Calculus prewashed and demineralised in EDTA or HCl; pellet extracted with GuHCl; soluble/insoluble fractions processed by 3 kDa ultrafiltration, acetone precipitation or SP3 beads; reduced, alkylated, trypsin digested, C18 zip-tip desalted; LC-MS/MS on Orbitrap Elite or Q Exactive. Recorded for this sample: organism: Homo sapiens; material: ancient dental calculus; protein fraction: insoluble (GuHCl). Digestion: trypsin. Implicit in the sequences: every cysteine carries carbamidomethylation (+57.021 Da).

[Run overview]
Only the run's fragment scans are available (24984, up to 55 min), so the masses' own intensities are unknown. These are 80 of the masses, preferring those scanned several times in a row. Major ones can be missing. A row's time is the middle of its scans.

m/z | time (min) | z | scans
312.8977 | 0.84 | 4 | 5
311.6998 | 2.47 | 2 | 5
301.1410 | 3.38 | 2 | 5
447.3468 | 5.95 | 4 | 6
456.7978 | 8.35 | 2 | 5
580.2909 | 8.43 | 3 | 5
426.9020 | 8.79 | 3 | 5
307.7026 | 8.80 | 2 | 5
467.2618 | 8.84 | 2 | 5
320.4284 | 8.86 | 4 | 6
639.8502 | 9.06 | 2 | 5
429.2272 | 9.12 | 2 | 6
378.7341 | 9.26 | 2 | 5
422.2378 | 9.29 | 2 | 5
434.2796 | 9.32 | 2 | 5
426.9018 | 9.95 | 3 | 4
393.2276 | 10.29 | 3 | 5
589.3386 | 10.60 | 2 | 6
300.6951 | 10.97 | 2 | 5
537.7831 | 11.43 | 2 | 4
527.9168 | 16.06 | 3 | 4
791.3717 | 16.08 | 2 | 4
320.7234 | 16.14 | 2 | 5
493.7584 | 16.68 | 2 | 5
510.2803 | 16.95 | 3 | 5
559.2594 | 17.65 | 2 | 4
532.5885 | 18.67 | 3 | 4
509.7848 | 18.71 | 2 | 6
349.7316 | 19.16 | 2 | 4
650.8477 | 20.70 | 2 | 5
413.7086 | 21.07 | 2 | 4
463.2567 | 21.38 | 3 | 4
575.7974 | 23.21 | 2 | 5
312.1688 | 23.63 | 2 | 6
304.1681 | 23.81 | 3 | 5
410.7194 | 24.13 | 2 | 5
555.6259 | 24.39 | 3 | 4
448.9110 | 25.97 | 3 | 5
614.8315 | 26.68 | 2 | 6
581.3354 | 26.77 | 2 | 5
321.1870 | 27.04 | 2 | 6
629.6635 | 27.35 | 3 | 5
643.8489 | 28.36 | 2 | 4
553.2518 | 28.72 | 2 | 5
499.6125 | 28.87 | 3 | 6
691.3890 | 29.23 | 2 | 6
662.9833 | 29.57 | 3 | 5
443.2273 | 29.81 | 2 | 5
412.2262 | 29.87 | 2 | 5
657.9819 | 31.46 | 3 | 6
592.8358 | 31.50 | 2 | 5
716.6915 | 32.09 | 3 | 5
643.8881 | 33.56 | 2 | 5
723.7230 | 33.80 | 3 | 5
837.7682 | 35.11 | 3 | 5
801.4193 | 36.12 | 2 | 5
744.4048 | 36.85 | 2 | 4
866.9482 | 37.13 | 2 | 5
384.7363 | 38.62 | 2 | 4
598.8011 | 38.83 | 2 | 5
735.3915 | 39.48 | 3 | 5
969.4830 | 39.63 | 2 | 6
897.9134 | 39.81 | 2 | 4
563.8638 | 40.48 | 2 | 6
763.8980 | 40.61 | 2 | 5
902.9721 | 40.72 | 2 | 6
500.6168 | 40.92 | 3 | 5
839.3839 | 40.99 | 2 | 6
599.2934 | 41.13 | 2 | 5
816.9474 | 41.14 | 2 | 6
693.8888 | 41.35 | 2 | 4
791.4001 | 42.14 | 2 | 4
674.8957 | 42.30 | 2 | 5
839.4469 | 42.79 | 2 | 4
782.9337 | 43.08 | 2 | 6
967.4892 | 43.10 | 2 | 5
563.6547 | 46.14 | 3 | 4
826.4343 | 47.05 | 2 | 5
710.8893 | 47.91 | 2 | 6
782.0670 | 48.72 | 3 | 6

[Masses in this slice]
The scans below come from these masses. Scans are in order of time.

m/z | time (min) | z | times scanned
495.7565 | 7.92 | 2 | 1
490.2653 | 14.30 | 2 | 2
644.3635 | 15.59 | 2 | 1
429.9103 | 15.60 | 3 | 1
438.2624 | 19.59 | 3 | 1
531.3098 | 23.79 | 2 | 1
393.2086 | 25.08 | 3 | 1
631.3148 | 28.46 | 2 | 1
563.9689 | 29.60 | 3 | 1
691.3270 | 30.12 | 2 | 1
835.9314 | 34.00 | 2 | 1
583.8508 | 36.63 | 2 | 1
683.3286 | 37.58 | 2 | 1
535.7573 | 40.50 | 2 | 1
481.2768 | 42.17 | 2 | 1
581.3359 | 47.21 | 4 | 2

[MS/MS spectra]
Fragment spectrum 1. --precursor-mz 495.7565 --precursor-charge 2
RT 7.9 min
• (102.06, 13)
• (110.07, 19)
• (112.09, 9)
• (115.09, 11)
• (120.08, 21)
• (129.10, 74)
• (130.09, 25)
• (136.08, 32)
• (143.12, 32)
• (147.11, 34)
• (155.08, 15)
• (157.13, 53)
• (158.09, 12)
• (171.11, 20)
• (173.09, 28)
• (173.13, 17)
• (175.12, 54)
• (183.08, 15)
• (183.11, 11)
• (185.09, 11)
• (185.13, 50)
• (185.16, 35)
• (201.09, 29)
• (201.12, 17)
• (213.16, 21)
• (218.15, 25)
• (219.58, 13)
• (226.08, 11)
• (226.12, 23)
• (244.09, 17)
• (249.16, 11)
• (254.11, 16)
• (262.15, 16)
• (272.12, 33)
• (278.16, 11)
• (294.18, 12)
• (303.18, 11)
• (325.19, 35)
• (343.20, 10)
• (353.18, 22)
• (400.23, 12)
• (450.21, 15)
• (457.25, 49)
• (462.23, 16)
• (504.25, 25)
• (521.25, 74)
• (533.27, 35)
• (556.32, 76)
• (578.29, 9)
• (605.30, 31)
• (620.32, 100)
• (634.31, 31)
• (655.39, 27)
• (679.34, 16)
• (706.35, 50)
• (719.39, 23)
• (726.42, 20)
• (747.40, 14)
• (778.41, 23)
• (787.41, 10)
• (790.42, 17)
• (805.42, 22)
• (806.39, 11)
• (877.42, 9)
Peak assignments: y(1) +R (175.12), y(3) +AG (303.18), y(4) +M(+15.99) (450.21), y(5) +A (521.25), y(6) +V (620.32), y(7) +V (719.39), y(8) +A (790.42), b(2) +EA (201.09), b(3) +A (272.12), y(1)-NH3 (158.09), y(5)-CH4SO (457.25), y(6)-CH4SO (556.32), y(7)-CH4SO (655.39), y(8)-CH4SO (726.42), b(2)-H2O (183.08), b(3)-H2O (254.11), b(4)-H2O (353.18), a(1) (102.06), a(2) (173.09), imm R-NH3 (112.09)
Proposed sequence: EAAVVAM(+15.99)AGR (almost certain, 99%)

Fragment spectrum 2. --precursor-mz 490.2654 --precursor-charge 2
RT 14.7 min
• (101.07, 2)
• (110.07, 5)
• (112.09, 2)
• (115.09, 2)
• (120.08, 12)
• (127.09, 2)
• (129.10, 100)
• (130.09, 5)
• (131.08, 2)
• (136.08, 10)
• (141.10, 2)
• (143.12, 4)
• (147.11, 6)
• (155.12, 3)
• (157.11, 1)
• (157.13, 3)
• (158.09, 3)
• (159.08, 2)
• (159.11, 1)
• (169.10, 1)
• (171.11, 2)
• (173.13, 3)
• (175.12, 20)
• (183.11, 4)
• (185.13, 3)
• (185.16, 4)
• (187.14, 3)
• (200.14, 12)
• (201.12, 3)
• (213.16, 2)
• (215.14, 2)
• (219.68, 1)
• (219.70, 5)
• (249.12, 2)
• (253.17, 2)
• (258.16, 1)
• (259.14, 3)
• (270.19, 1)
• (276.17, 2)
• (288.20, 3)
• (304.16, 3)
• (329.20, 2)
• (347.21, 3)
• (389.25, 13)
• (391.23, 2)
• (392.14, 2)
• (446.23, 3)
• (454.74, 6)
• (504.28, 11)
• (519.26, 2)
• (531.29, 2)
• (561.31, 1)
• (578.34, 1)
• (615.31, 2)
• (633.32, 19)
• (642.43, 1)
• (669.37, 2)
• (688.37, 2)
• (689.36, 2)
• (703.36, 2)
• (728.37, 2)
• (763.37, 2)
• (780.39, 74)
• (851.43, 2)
Peak assignments: y(1) +R (175.12), y(2) +E (304.16), y(4) +LS (504.28), y(5) +E (633.32), y(6) +F (780.39), y(7) +A (851.43), b(2) +KA (200.14), b(3) +F (347.21), y(1)-H2O (157.11), y(1)-NH3 (158.09), y(5)-H2O (615.31), y(6)-NH3 (763.37), b(2)-NH3 (183.11), b(3)-H2O (329.20), int(LS-CO) (173.13), int(LS) (201.12), imm R-NH3 (112.09), imm F (120.08)
Proposed sequence: KAFELSER (almost certain, 99%)

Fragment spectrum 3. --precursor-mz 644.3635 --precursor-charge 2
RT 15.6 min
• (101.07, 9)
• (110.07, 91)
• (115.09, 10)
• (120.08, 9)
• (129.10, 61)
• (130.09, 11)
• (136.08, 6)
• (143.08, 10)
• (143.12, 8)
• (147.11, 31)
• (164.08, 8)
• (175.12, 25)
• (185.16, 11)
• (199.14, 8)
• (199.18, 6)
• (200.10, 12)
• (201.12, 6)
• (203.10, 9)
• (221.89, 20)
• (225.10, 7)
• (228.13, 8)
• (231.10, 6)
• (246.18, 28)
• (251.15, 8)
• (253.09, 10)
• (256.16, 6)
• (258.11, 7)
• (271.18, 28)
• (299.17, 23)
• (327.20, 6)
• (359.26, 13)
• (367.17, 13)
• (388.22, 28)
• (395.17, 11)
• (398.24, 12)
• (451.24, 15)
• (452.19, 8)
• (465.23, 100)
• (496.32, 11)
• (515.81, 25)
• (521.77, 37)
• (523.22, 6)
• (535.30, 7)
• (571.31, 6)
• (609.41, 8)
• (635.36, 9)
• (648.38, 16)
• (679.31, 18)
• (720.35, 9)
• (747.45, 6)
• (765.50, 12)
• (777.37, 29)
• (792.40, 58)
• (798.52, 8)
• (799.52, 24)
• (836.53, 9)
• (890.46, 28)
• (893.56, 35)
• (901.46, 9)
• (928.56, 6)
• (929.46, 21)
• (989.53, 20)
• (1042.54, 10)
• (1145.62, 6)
Peak assignments: y(1) +K (147.11), y(2) +V (246.18), y(3) +I (359.26), y(4) +H (496.32), y(5) +L (609.41), y(7) +GV (765.50), y(8) +A (836.53), y(9) +G (893.56), y(10)^2 +H (515.81), b(2) +AA (143.08), b(3) +D (258.11), b(4) +H (395.17), b(5) +G (452.19), b(6) +A (523.22), b(8) +GV (679.31), b(9) +L (792.40), b(10) +H (929.46), b(10)^2 (465.23), b(11) +I (1042.54), b(11)^2 (521.77), b(12)^2 +V (571.31), y(1)-H2O (129.10), y(1)-NH3 (130.09), a(2) (115.09), a(4) (367.17), a(10) (901.46), int(DH-CO) (225.10), int(AGV) (228.13), int(LH) (251.15), int(DH) (253.09), imm H (110.07)
Proposed sequence: AADHGAGVLHIVK (almost certain, 99%)

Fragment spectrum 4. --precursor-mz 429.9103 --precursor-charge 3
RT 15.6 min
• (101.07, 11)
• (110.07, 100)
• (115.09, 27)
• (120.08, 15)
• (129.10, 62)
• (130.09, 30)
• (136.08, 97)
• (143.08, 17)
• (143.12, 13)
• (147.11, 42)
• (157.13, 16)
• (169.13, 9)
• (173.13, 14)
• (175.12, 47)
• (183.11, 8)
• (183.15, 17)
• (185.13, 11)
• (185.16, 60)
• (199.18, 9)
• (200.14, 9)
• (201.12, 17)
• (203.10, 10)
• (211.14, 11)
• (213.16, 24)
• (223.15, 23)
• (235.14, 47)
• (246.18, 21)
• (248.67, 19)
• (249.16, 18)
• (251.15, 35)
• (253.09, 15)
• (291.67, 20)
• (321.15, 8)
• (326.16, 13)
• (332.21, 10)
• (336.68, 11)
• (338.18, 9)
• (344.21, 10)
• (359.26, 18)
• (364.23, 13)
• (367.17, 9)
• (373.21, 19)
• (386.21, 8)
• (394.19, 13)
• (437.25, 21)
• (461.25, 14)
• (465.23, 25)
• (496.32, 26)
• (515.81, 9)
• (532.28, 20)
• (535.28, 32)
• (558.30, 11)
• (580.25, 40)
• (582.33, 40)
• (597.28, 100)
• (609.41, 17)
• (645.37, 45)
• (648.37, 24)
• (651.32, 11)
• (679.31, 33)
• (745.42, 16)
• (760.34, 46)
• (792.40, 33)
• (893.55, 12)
Same neutral mass as scan 3, in a different charge state and at about the same time. Shared peaks include that scan's b(10)^2, y(1), y(2), y(3), y(4), y(5), y(9) and y(10)^2.
Peak assignments: y(1) +K (147.11), y(2) +V (246.18), y(3) +I (359.26), y(4) +H (496.32), y(4)^2 (248.67), y(5) +L (609.41), y(9) (893.55), y(10)^2 +H (515.81), y(10)^3 (344.21), b(2) +AA (143.08), b(7) (580.25), b(8) +V (679.31), b(9) +L (792.40), b(10)^2 +H (465.23), y(1)-H2O (129.10), y(1)-NH3 (130.09), a(2) (115.09), a(8) (651.32), int(LHI) (364.23), imm H (110.07)
Proposed sequence: AADHGAGVLHIVK (almost certain, 99%)

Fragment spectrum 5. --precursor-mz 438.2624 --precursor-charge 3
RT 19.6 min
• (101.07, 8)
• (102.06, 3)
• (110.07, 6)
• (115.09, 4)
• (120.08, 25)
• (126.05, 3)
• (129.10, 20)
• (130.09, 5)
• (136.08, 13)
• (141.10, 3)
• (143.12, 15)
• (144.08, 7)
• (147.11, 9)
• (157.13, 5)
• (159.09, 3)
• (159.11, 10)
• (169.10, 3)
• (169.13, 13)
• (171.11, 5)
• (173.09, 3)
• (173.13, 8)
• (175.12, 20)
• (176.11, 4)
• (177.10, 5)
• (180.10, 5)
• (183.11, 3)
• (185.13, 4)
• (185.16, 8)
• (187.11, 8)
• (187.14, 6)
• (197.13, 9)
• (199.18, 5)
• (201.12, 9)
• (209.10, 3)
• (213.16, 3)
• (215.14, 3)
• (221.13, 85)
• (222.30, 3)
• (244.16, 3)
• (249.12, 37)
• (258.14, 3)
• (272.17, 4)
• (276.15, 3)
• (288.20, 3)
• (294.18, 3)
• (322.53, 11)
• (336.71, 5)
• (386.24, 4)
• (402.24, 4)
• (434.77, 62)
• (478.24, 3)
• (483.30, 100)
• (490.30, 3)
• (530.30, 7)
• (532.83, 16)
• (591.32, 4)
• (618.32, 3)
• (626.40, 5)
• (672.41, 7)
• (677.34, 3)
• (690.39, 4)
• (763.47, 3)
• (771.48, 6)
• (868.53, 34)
Peak assignments: nothing assigned
Proposed sequence: unassigned

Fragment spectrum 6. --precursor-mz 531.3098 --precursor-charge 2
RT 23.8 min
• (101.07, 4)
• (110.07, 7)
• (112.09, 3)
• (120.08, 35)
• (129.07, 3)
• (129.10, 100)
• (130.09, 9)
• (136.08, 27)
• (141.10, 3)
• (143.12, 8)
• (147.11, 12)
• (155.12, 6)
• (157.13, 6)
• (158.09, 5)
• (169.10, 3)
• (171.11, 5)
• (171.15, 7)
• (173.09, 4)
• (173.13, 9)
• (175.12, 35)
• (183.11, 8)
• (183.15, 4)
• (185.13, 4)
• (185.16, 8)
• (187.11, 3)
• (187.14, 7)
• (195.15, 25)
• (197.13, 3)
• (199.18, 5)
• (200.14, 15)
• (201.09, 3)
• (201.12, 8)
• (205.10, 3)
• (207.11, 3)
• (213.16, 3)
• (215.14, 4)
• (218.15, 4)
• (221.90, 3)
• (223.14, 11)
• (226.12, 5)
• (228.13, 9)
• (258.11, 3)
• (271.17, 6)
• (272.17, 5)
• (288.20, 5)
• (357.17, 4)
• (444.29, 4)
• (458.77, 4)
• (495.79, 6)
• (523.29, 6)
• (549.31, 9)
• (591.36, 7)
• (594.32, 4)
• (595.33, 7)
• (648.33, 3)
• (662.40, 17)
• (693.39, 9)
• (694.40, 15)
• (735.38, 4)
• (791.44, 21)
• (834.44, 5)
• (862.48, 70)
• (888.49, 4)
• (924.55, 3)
Peak assignments: y(1) +R (175.12), y(2) +L (288.20), y(4) +FN (549.31), y(5) +L (662.40), y(6) +E (791.44), y(7) +A (862.48), y(8)^2 +K (495.79), b(2) +AK (200.14), b(3) +A (271.17), y(1)-NH3 (158.09), b(2)-NH3 (183.11), imm R-NH3 (112.09), imm F (120.08)
Proposed sequence: AKAELFNLR (almost certain, 99%)

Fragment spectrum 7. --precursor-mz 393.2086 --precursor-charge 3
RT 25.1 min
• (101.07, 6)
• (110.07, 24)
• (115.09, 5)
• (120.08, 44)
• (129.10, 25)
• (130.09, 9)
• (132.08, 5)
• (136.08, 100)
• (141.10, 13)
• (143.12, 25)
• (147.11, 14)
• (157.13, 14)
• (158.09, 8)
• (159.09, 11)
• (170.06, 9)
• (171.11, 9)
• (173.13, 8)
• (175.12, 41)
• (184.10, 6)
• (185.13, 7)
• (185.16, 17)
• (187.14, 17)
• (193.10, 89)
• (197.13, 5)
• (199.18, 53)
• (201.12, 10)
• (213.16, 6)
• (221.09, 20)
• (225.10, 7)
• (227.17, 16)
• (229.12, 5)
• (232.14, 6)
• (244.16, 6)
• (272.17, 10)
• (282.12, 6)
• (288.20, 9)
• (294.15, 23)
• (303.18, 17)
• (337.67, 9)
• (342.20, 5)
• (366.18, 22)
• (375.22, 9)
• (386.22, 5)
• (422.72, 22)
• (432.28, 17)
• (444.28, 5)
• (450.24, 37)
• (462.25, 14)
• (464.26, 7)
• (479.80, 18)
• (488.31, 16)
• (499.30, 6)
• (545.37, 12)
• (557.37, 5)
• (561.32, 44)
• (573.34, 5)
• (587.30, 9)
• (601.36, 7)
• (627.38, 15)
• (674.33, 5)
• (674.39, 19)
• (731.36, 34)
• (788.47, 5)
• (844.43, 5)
Peak assignments: y(1) +R (175.12), y(2) +G (232.14), y(3) +A (303.18), y(4) +F (450.24), y(5) +H (587.30), y(5)^2 (294.15), y(6) +S (674.33), y(6)^2 (337.67), y(7) +G (731.36), y(7)^2 (366.18), y(8) +L (844.43), y(8)^2 (422.72), b(2) +GY (221.09), y(1)-NH3 (158.09), a(2) (193.10), int(LG-CO) (143.12), int(LG) (171.11), int(LL-CO) (199.18), int(SH) (225.10), int(LL) (227.17), int(GSH) (282.12), imm H (110.07), imm F (120.08), imm Y (136.08)
Proposed sequence: GYLLGSHFAGR (about even, 50%) / GYILGSHFAGR (about even, 50%)

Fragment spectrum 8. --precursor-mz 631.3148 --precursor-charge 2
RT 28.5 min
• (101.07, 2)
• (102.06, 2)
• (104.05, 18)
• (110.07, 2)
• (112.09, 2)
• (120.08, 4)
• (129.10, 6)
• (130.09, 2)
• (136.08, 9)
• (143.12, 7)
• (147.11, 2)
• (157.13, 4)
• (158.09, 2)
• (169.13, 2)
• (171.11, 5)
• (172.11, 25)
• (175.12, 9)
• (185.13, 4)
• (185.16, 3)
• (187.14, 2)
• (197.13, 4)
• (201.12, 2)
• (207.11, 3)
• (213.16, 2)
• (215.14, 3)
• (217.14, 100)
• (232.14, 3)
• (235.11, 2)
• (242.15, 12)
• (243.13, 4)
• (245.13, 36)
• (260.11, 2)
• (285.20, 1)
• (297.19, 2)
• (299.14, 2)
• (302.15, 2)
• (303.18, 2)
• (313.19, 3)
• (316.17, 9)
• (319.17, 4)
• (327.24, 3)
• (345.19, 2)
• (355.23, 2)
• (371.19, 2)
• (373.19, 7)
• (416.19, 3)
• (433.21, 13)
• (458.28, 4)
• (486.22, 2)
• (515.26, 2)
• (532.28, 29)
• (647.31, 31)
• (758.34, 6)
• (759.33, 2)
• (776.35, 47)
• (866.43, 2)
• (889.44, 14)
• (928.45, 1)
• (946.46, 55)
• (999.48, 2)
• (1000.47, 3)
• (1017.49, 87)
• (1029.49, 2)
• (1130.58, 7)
Peak assignments: y(1) +R (175.12), y(2) +G (232.14), y(3) +S (319.17), y(4) +N (433.21), y(5) +V (532.28), y(6) +D (647.31), y(7) +E (776.35), y(8) +L (889.44), y(9) +G (946.46), y(10) +A (1017.49), y(11) +L (1130.58), b(2) +ML (245.13), b(3) +A (316.17), b(4) +G (373.19), y(1)-NH3 (158.09), y(4)-NH3 (416.19), y(5)-NH3 (515.26), y(7)-H2O (758.34), y(7)-NH3 (759.33), y(9)-H2O (928.45), y(10)-H2O (999.48), y(10)-NH3 (1000.47), a(2) (217.14), a(4) (345.19), int(GL-CO) (143.12), int(LA-CO) (157.13), int(GL) (171.11), int(LA) (185.13), int(LE-CO) (215.14), int(LAG) (242.15), int(LE) (243.13), int(LAGL) (355.23), int(AGLE) (371.19), imm E (102.06), imm M (104.05), imm R-NH3 (112.09)
Proposed sequence: MLAGLEDVNSGR (almost certain, 99%)

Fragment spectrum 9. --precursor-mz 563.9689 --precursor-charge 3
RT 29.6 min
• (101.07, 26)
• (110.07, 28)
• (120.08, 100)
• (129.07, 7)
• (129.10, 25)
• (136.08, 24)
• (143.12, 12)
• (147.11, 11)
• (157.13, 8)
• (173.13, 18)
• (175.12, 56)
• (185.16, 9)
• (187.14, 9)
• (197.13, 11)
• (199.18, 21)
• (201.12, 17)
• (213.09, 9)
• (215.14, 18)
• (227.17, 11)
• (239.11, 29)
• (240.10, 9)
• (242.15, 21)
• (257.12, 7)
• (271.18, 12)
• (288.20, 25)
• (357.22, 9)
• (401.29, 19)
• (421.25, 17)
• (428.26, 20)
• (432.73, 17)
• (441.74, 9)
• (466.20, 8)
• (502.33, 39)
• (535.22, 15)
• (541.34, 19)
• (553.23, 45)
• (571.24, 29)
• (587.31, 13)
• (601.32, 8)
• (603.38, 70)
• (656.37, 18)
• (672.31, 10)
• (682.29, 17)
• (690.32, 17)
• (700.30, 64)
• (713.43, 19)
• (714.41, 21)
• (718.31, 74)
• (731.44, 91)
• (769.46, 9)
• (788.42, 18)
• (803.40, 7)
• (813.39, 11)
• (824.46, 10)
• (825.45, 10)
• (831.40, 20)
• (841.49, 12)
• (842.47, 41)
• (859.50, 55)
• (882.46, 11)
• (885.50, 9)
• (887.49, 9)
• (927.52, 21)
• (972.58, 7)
Peak assignments: y(1) +R (175.12), y(2) +I (288.20), y(3) +I (401.29), y(4) +T (502.33), y(5) +T (603.38), y(6) +Q (731.44), y(7) +Q (859.50), y(8) +L (972.58), b(2) +HT (239.11), b(6) (571.24), b(7) +F (718.31), b(8) +L (831.40), y(2)-NH3 (271.18), y(6)-H2O (713.43), y(6)-NH3 (714.41), y(6)-H2O^2 (357.22), y(7)-H2O (841.49), y(7)-NH3 (842.47), y(7)-H2O^2 (421.25), b(5)-H2O (466.20), b(6)-H2O (553.23), b(7)-H2O (700.30), b(8)-H2O (813.39), a(7) (690.32), a(8) (803.40), int(TI-CO) (187.14), int(TI-H2O) (197.13), int(II-CO) (199.18), int(TI) (215.14), int(II) (227.17), int(LQ) (242.15), int(QQ) (257.12), imm Q (101.07), imm H (110.07), imm F (120.08)
Proposed sequence: HTASSSFLQQTTIIR (almost certain, 99%)

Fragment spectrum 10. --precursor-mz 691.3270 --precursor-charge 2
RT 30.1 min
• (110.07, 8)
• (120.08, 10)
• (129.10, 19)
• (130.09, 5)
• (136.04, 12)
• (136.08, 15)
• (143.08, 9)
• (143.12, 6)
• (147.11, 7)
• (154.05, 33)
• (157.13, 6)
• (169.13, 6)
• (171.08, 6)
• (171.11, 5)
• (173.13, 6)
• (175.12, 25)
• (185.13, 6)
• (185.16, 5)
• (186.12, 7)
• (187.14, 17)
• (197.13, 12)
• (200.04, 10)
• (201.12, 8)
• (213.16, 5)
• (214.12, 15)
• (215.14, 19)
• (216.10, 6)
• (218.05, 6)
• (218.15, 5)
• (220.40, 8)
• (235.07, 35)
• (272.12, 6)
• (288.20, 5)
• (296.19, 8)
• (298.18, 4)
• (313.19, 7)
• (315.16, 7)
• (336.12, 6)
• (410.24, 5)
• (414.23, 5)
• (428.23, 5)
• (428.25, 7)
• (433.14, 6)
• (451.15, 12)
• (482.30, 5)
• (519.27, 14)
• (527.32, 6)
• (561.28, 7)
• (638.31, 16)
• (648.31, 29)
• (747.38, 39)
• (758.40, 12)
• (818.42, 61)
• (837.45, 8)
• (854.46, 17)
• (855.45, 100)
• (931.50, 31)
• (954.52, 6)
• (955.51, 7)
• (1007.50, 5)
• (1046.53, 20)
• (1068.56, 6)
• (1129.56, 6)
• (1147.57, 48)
Peak assignments: y(1) +R (175.12), y(2) +L (288.20), y(4) +CA (519.27), y(5) +E (648.31), y(6) +V (747.38), y(7) +A (818.42), y(8) +L (931.50), y(9) +D (1046.53), y(10) +T (1147.57), b(2) +SM(+15.99) (235.07), b(3) +T (336.12), b(4) +D (451.15), y(10)-H2O (1129.56), b(2)-CH4SO (171.08), b(3)-CH4SO (272.12), b(4)-H2O (433.14)
Proposed sequence: SM(+15.99)TDLAVECALR (almost certain, 99%)

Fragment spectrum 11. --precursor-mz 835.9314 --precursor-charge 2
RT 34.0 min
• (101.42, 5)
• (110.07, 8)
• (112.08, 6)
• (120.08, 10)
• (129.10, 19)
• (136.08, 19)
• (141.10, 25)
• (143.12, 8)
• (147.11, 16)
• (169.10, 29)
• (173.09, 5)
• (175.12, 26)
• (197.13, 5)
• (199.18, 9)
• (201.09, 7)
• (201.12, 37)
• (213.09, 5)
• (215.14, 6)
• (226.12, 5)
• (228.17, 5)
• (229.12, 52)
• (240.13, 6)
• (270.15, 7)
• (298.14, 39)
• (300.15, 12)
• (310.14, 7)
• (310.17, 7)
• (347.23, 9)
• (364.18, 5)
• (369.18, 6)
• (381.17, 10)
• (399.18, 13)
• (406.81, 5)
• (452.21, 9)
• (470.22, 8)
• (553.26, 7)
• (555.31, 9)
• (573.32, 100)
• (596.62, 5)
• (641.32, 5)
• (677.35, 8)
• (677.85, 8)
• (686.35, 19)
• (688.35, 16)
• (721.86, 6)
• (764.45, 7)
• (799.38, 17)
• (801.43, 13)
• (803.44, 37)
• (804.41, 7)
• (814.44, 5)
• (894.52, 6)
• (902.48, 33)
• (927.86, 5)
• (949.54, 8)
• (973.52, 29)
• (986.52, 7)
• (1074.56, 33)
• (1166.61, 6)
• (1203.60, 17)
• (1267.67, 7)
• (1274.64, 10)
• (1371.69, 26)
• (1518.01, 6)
Peak assignments: y(1) +K (147.11), y(3) +TV (347.23), y(5) +PE (573.32), y(6) +D (688.35), y(7) +L (801.43), y(8) +T (902.48), y(9) +A (973.52), y(10) +T (1074.56), y(11) +E (1203.60), y(12) +A (1274.64), y(13) +P (1371.69), y(13)^2 (686.35), y(14)^2 +A (721.86), b(2) +DL (229.12), b(3) +A (300.15), y(1)-H2O (129.10), y(2)-H2O (228.17), y(5)-H2O (555.31), y(13)-H2O^2 (677.35), a(2) (201.12), int(AP-CO) (141.10), int(AP) (169.10), int(TA) (173.09), int(TL-H2O) (197.13), int(AE) (201.09), int(DP) (213.09), int(TL) (215.14), int(APA) (240.13), int(PAE) (298.14), int(APAE) (369.18), int(PAET) (399.18), int(PAETA) (470.22), y(13)-H2O^2 iso1 (677.85)
Proposed sequence: DLAPAETATLDPETVK (almost certain, 99%)

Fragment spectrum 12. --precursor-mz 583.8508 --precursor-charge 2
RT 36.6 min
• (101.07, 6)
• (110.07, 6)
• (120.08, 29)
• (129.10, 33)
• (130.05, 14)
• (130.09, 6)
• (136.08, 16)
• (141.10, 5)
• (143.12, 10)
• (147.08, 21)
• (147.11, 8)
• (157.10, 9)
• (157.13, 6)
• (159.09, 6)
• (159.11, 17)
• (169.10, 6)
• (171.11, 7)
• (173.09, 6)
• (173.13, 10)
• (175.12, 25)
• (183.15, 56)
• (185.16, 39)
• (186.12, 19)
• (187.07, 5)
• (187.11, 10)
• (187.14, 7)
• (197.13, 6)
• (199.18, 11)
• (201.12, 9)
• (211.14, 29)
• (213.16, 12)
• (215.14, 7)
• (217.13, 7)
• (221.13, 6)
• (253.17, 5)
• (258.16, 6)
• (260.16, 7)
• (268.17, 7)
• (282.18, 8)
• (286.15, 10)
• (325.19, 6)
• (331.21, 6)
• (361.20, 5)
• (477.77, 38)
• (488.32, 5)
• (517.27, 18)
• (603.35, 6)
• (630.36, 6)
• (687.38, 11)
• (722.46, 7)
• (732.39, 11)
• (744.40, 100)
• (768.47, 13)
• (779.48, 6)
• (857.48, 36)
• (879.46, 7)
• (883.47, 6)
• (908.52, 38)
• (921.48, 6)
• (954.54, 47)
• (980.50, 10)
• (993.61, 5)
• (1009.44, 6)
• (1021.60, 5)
Peak assignments: y(1) +R (175.12), y(3) +VG (331.21), y(5) +GE (517.27), y(6) +L (630.36), y(7) +G (687.38), y(8) +G (744.40), y(9) +L (857.48), y(10) +P (954.54), y(10)^2 (477.77), b(2) +IV (213.16), a(2) (185.16), int(PLG) (268.17), int(PLGG) (325.19)
Proposed sequence: IVPLGGLGEVGR (more likely than not, 80%) / VIPLGGLGEVGR (less likely, 20%)

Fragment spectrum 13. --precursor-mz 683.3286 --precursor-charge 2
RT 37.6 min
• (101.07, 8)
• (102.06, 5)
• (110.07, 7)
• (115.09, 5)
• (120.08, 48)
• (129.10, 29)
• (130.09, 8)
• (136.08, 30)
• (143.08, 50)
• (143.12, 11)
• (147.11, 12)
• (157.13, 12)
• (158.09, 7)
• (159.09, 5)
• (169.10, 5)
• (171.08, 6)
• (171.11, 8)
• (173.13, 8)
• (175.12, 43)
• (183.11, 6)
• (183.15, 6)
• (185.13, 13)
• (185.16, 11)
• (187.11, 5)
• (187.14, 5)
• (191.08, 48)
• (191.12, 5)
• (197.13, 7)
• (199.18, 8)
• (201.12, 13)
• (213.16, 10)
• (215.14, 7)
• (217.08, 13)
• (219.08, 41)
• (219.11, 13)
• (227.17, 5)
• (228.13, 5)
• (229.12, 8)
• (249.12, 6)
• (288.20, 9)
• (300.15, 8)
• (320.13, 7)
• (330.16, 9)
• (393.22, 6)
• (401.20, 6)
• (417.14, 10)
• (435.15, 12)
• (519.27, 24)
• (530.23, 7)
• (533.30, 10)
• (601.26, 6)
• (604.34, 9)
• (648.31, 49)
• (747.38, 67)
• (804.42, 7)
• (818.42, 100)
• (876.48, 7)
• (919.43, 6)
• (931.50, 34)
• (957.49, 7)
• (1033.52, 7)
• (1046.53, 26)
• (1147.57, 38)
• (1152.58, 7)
Against scan 10, the neutral mass is about 16.00 Da lighter. Recurring here: scan 10's y(2), y(4), y(5), y(6), y(7), y(8), y(9) and y(10). Moved by the same mass: that scan's b(2) to 219.08, b(3) to 320.13, b(4) to 435.15.
Peak assignments: y(1) +R (175.12), y(2) +L (288.20), y(4) +CA (519.27), y(5) +E (648.31), y(6) +V (747.38), y(7) +A (818.42), y(8) +L (931.50), y(9) +D (1046.53), y(10) +T (1147.57), b(2) +SM (219.08), b(3) +T (320.13), b(4) +D (435.15), y(1)-NH3 (158.09), y(7)-NH3^2 (401.20), b(4)-H2O (417.14), b(5)-H2O (530.23), b(6)-H2O (601.26), a(2) (191.08), int(AV-CO) (143.12), int(LA-CO) (157.13), int(AV) (171.11), int(LA) (185.13), int(DL-CO) (201.12), int(TD) (217.08), int(DL) (229.12), int(DLA) (300.15), int(TDL) (330.16), imm E (102.06)
Proposed sequence: SMTDLAVECALR (almost certain, 99%)

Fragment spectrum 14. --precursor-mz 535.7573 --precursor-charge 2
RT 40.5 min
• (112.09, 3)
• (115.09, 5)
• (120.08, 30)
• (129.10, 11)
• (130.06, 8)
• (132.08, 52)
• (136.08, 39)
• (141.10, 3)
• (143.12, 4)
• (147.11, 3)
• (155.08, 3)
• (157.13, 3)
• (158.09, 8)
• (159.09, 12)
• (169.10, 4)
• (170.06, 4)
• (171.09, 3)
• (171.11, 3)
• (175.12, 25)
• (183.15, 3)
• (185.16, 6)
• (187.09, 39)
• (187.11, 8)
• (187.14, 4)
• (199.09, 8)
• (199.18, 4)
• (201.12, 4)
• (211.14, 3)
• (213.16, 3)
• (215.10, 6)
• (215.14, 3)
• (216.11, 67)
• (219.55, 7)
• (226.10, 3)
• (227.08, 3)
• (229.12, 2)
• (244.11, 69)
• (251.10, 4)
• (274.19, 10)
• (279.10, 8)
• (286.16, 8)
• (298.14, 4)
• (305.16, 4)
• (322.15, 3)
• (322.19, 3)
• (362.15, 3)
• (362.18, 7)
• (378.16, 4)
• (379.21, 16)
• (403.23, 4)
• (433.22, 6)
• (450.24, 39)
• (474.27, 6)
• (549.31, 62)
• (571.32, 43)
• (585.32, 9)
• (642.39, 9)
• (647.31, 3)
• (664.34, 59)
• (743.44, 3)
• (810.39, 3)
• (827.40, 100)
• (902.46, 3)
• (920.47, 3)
Peak assignments: y(1) +R (175.12), y(2) +F (322.19), y(3) +G (379.21), y(4) +A (450.24), y(5) +V (549.31), y(6) +D (664.34), y(7) +Y (827.40), b(2) +GW (244.11), y(1)-NH3 (158.09), y(2)-NH3 (305.16), y(3)-NH3 (362.18), y(4)-NH3 (433.22), y(6)-NH3 (647.31), b(2)-H2O (226.10), a(2) (216.11), int(VA-CO) (143.12), int(VA) (171.11), int(DV-CO) (187.11), int(DV) (215.10), int(YD-CO) (251.10), int(YD) (279.10), int(YDV) (378.16), imm R-NH3 (112.09), imm F (120.08), imm Y (136.08), imm W (159.09)
Proposed sequence: GWYDVAGFR (almost certain, 99%)

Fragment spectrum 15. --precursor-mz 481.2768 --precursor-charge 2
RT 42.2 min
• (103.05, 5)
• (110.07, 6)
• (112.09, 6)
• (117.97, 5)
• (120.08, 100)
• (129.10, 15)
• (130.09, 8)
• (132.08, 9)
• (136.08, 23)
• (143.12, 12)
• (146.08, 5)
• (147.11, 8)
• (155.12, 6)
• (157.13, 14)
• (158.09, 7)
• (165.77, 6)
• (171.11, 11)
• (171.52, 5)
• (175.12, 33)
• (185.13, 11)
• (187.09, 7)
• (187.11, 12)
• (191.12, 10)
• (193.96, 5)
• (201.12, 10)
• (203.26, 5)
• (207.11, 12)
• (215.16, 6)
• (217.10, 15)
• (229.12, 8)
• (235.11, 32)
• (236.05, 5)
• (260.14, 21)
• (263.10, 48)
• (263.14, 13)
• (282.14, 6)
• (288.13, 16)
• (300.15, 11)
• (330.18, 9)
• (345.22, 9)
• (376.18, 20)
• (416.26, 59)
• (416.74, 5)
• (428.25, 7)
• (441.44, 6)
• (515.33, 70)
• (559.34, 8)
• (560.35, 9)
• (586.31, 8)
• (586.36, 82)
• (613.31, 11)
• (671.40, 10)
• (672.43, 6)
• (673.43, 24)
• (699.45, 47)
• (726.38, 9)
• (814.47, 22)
Peak assignments: y(1) +R (175.12), y(3) +LG (345.22), y(4) +A (416.26), y(5) +V (515.33), y(6) +A (586.36), y(7) +L (699.45), y(8) +D (814.47), b(2) +FD (263.10), b(3) +L (376.18), y(1)-NH3 (158.09), a(2) (235.11), int(AV-CO) (143.12), int(LA-CO) (157.13), int(AV) (171.11), int(LA) (185.13), int(DL-CO) (201.12), int(DL) (229.12), int(DLA) (300.15), imm R-NH3 (112.09), imm F (120.08)
Proposed sequence: FDLAVALGR (almost certain, 99%)

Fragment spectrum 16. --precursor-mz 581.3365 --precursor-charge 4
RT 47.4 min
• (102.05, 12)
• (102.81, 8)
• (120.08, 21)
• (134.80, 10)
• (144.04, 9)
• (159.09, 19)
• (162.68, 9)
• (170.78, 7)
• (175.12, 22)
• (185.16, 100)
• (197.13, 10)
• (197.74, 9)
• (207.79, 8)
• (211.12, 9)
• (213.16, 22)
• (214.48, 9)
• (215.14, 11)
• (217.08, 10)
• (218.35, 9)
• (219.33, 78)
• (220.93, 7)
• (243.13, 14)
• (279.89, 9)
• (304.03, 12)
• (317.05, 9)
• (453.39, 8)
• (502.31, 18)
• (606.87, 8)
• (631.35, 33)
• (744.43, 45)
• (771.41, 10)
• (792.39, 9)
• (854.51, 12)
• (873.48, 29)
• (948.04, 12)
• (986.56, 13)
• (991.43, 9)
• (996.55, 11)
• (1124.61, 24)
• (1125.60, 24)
Peak assignments: y(1) +R (175.12), y(4) +QAK (502.31), y(5) +E (631.35), y(5)^3 (211.12), y(6) +I (744.43), y(7) +E (873.48), y(8) +I (986.56), y(14)^2 (854.51), b(2) +LV (213.16), a(2) (185.16), int(LE-CO) (215.14), int(LE) (243.13), imm E (102.05), imm W (159.09)
Proposed sequence: LVDVWLRPLLEIEIEQAKR via the M+2 peak (highly likely, 90%)

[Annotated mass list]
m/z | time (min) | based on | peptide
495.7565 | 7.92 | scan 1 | EAAVVAM(+15.99)AGR
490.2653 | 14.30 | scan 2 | KAFELSER
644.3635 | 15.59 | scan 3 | AADHGAGVLHIVK
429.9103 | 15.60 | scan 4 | AADHGAGVLHIVK
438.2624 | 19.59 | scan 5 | unknown
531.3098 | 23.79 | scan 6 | AKAELFNLR
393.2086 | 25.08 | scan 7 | GYLLGSHFAGR (I or L uncertain)
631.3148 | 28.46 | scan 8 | MLAGLEDVNSGR
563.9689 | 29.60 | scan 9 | HTASSSFLQQTTIIR
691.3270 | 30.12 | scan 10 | SM(+15.99)TDLAVECALR
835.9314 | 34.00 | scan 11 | DLAPAETATLDPETVK
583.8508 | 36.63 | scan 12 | IVPLGGLGEVGR (uncertain)
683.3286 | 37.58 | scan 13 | SMTDLAVECALR
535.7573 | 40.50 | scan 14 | GWYDVAGFR
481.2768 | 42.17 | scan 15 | FDLAVALGR
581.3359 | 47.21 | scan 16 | LVDVWLRPLLEIEIEQAKR via the M+2 peak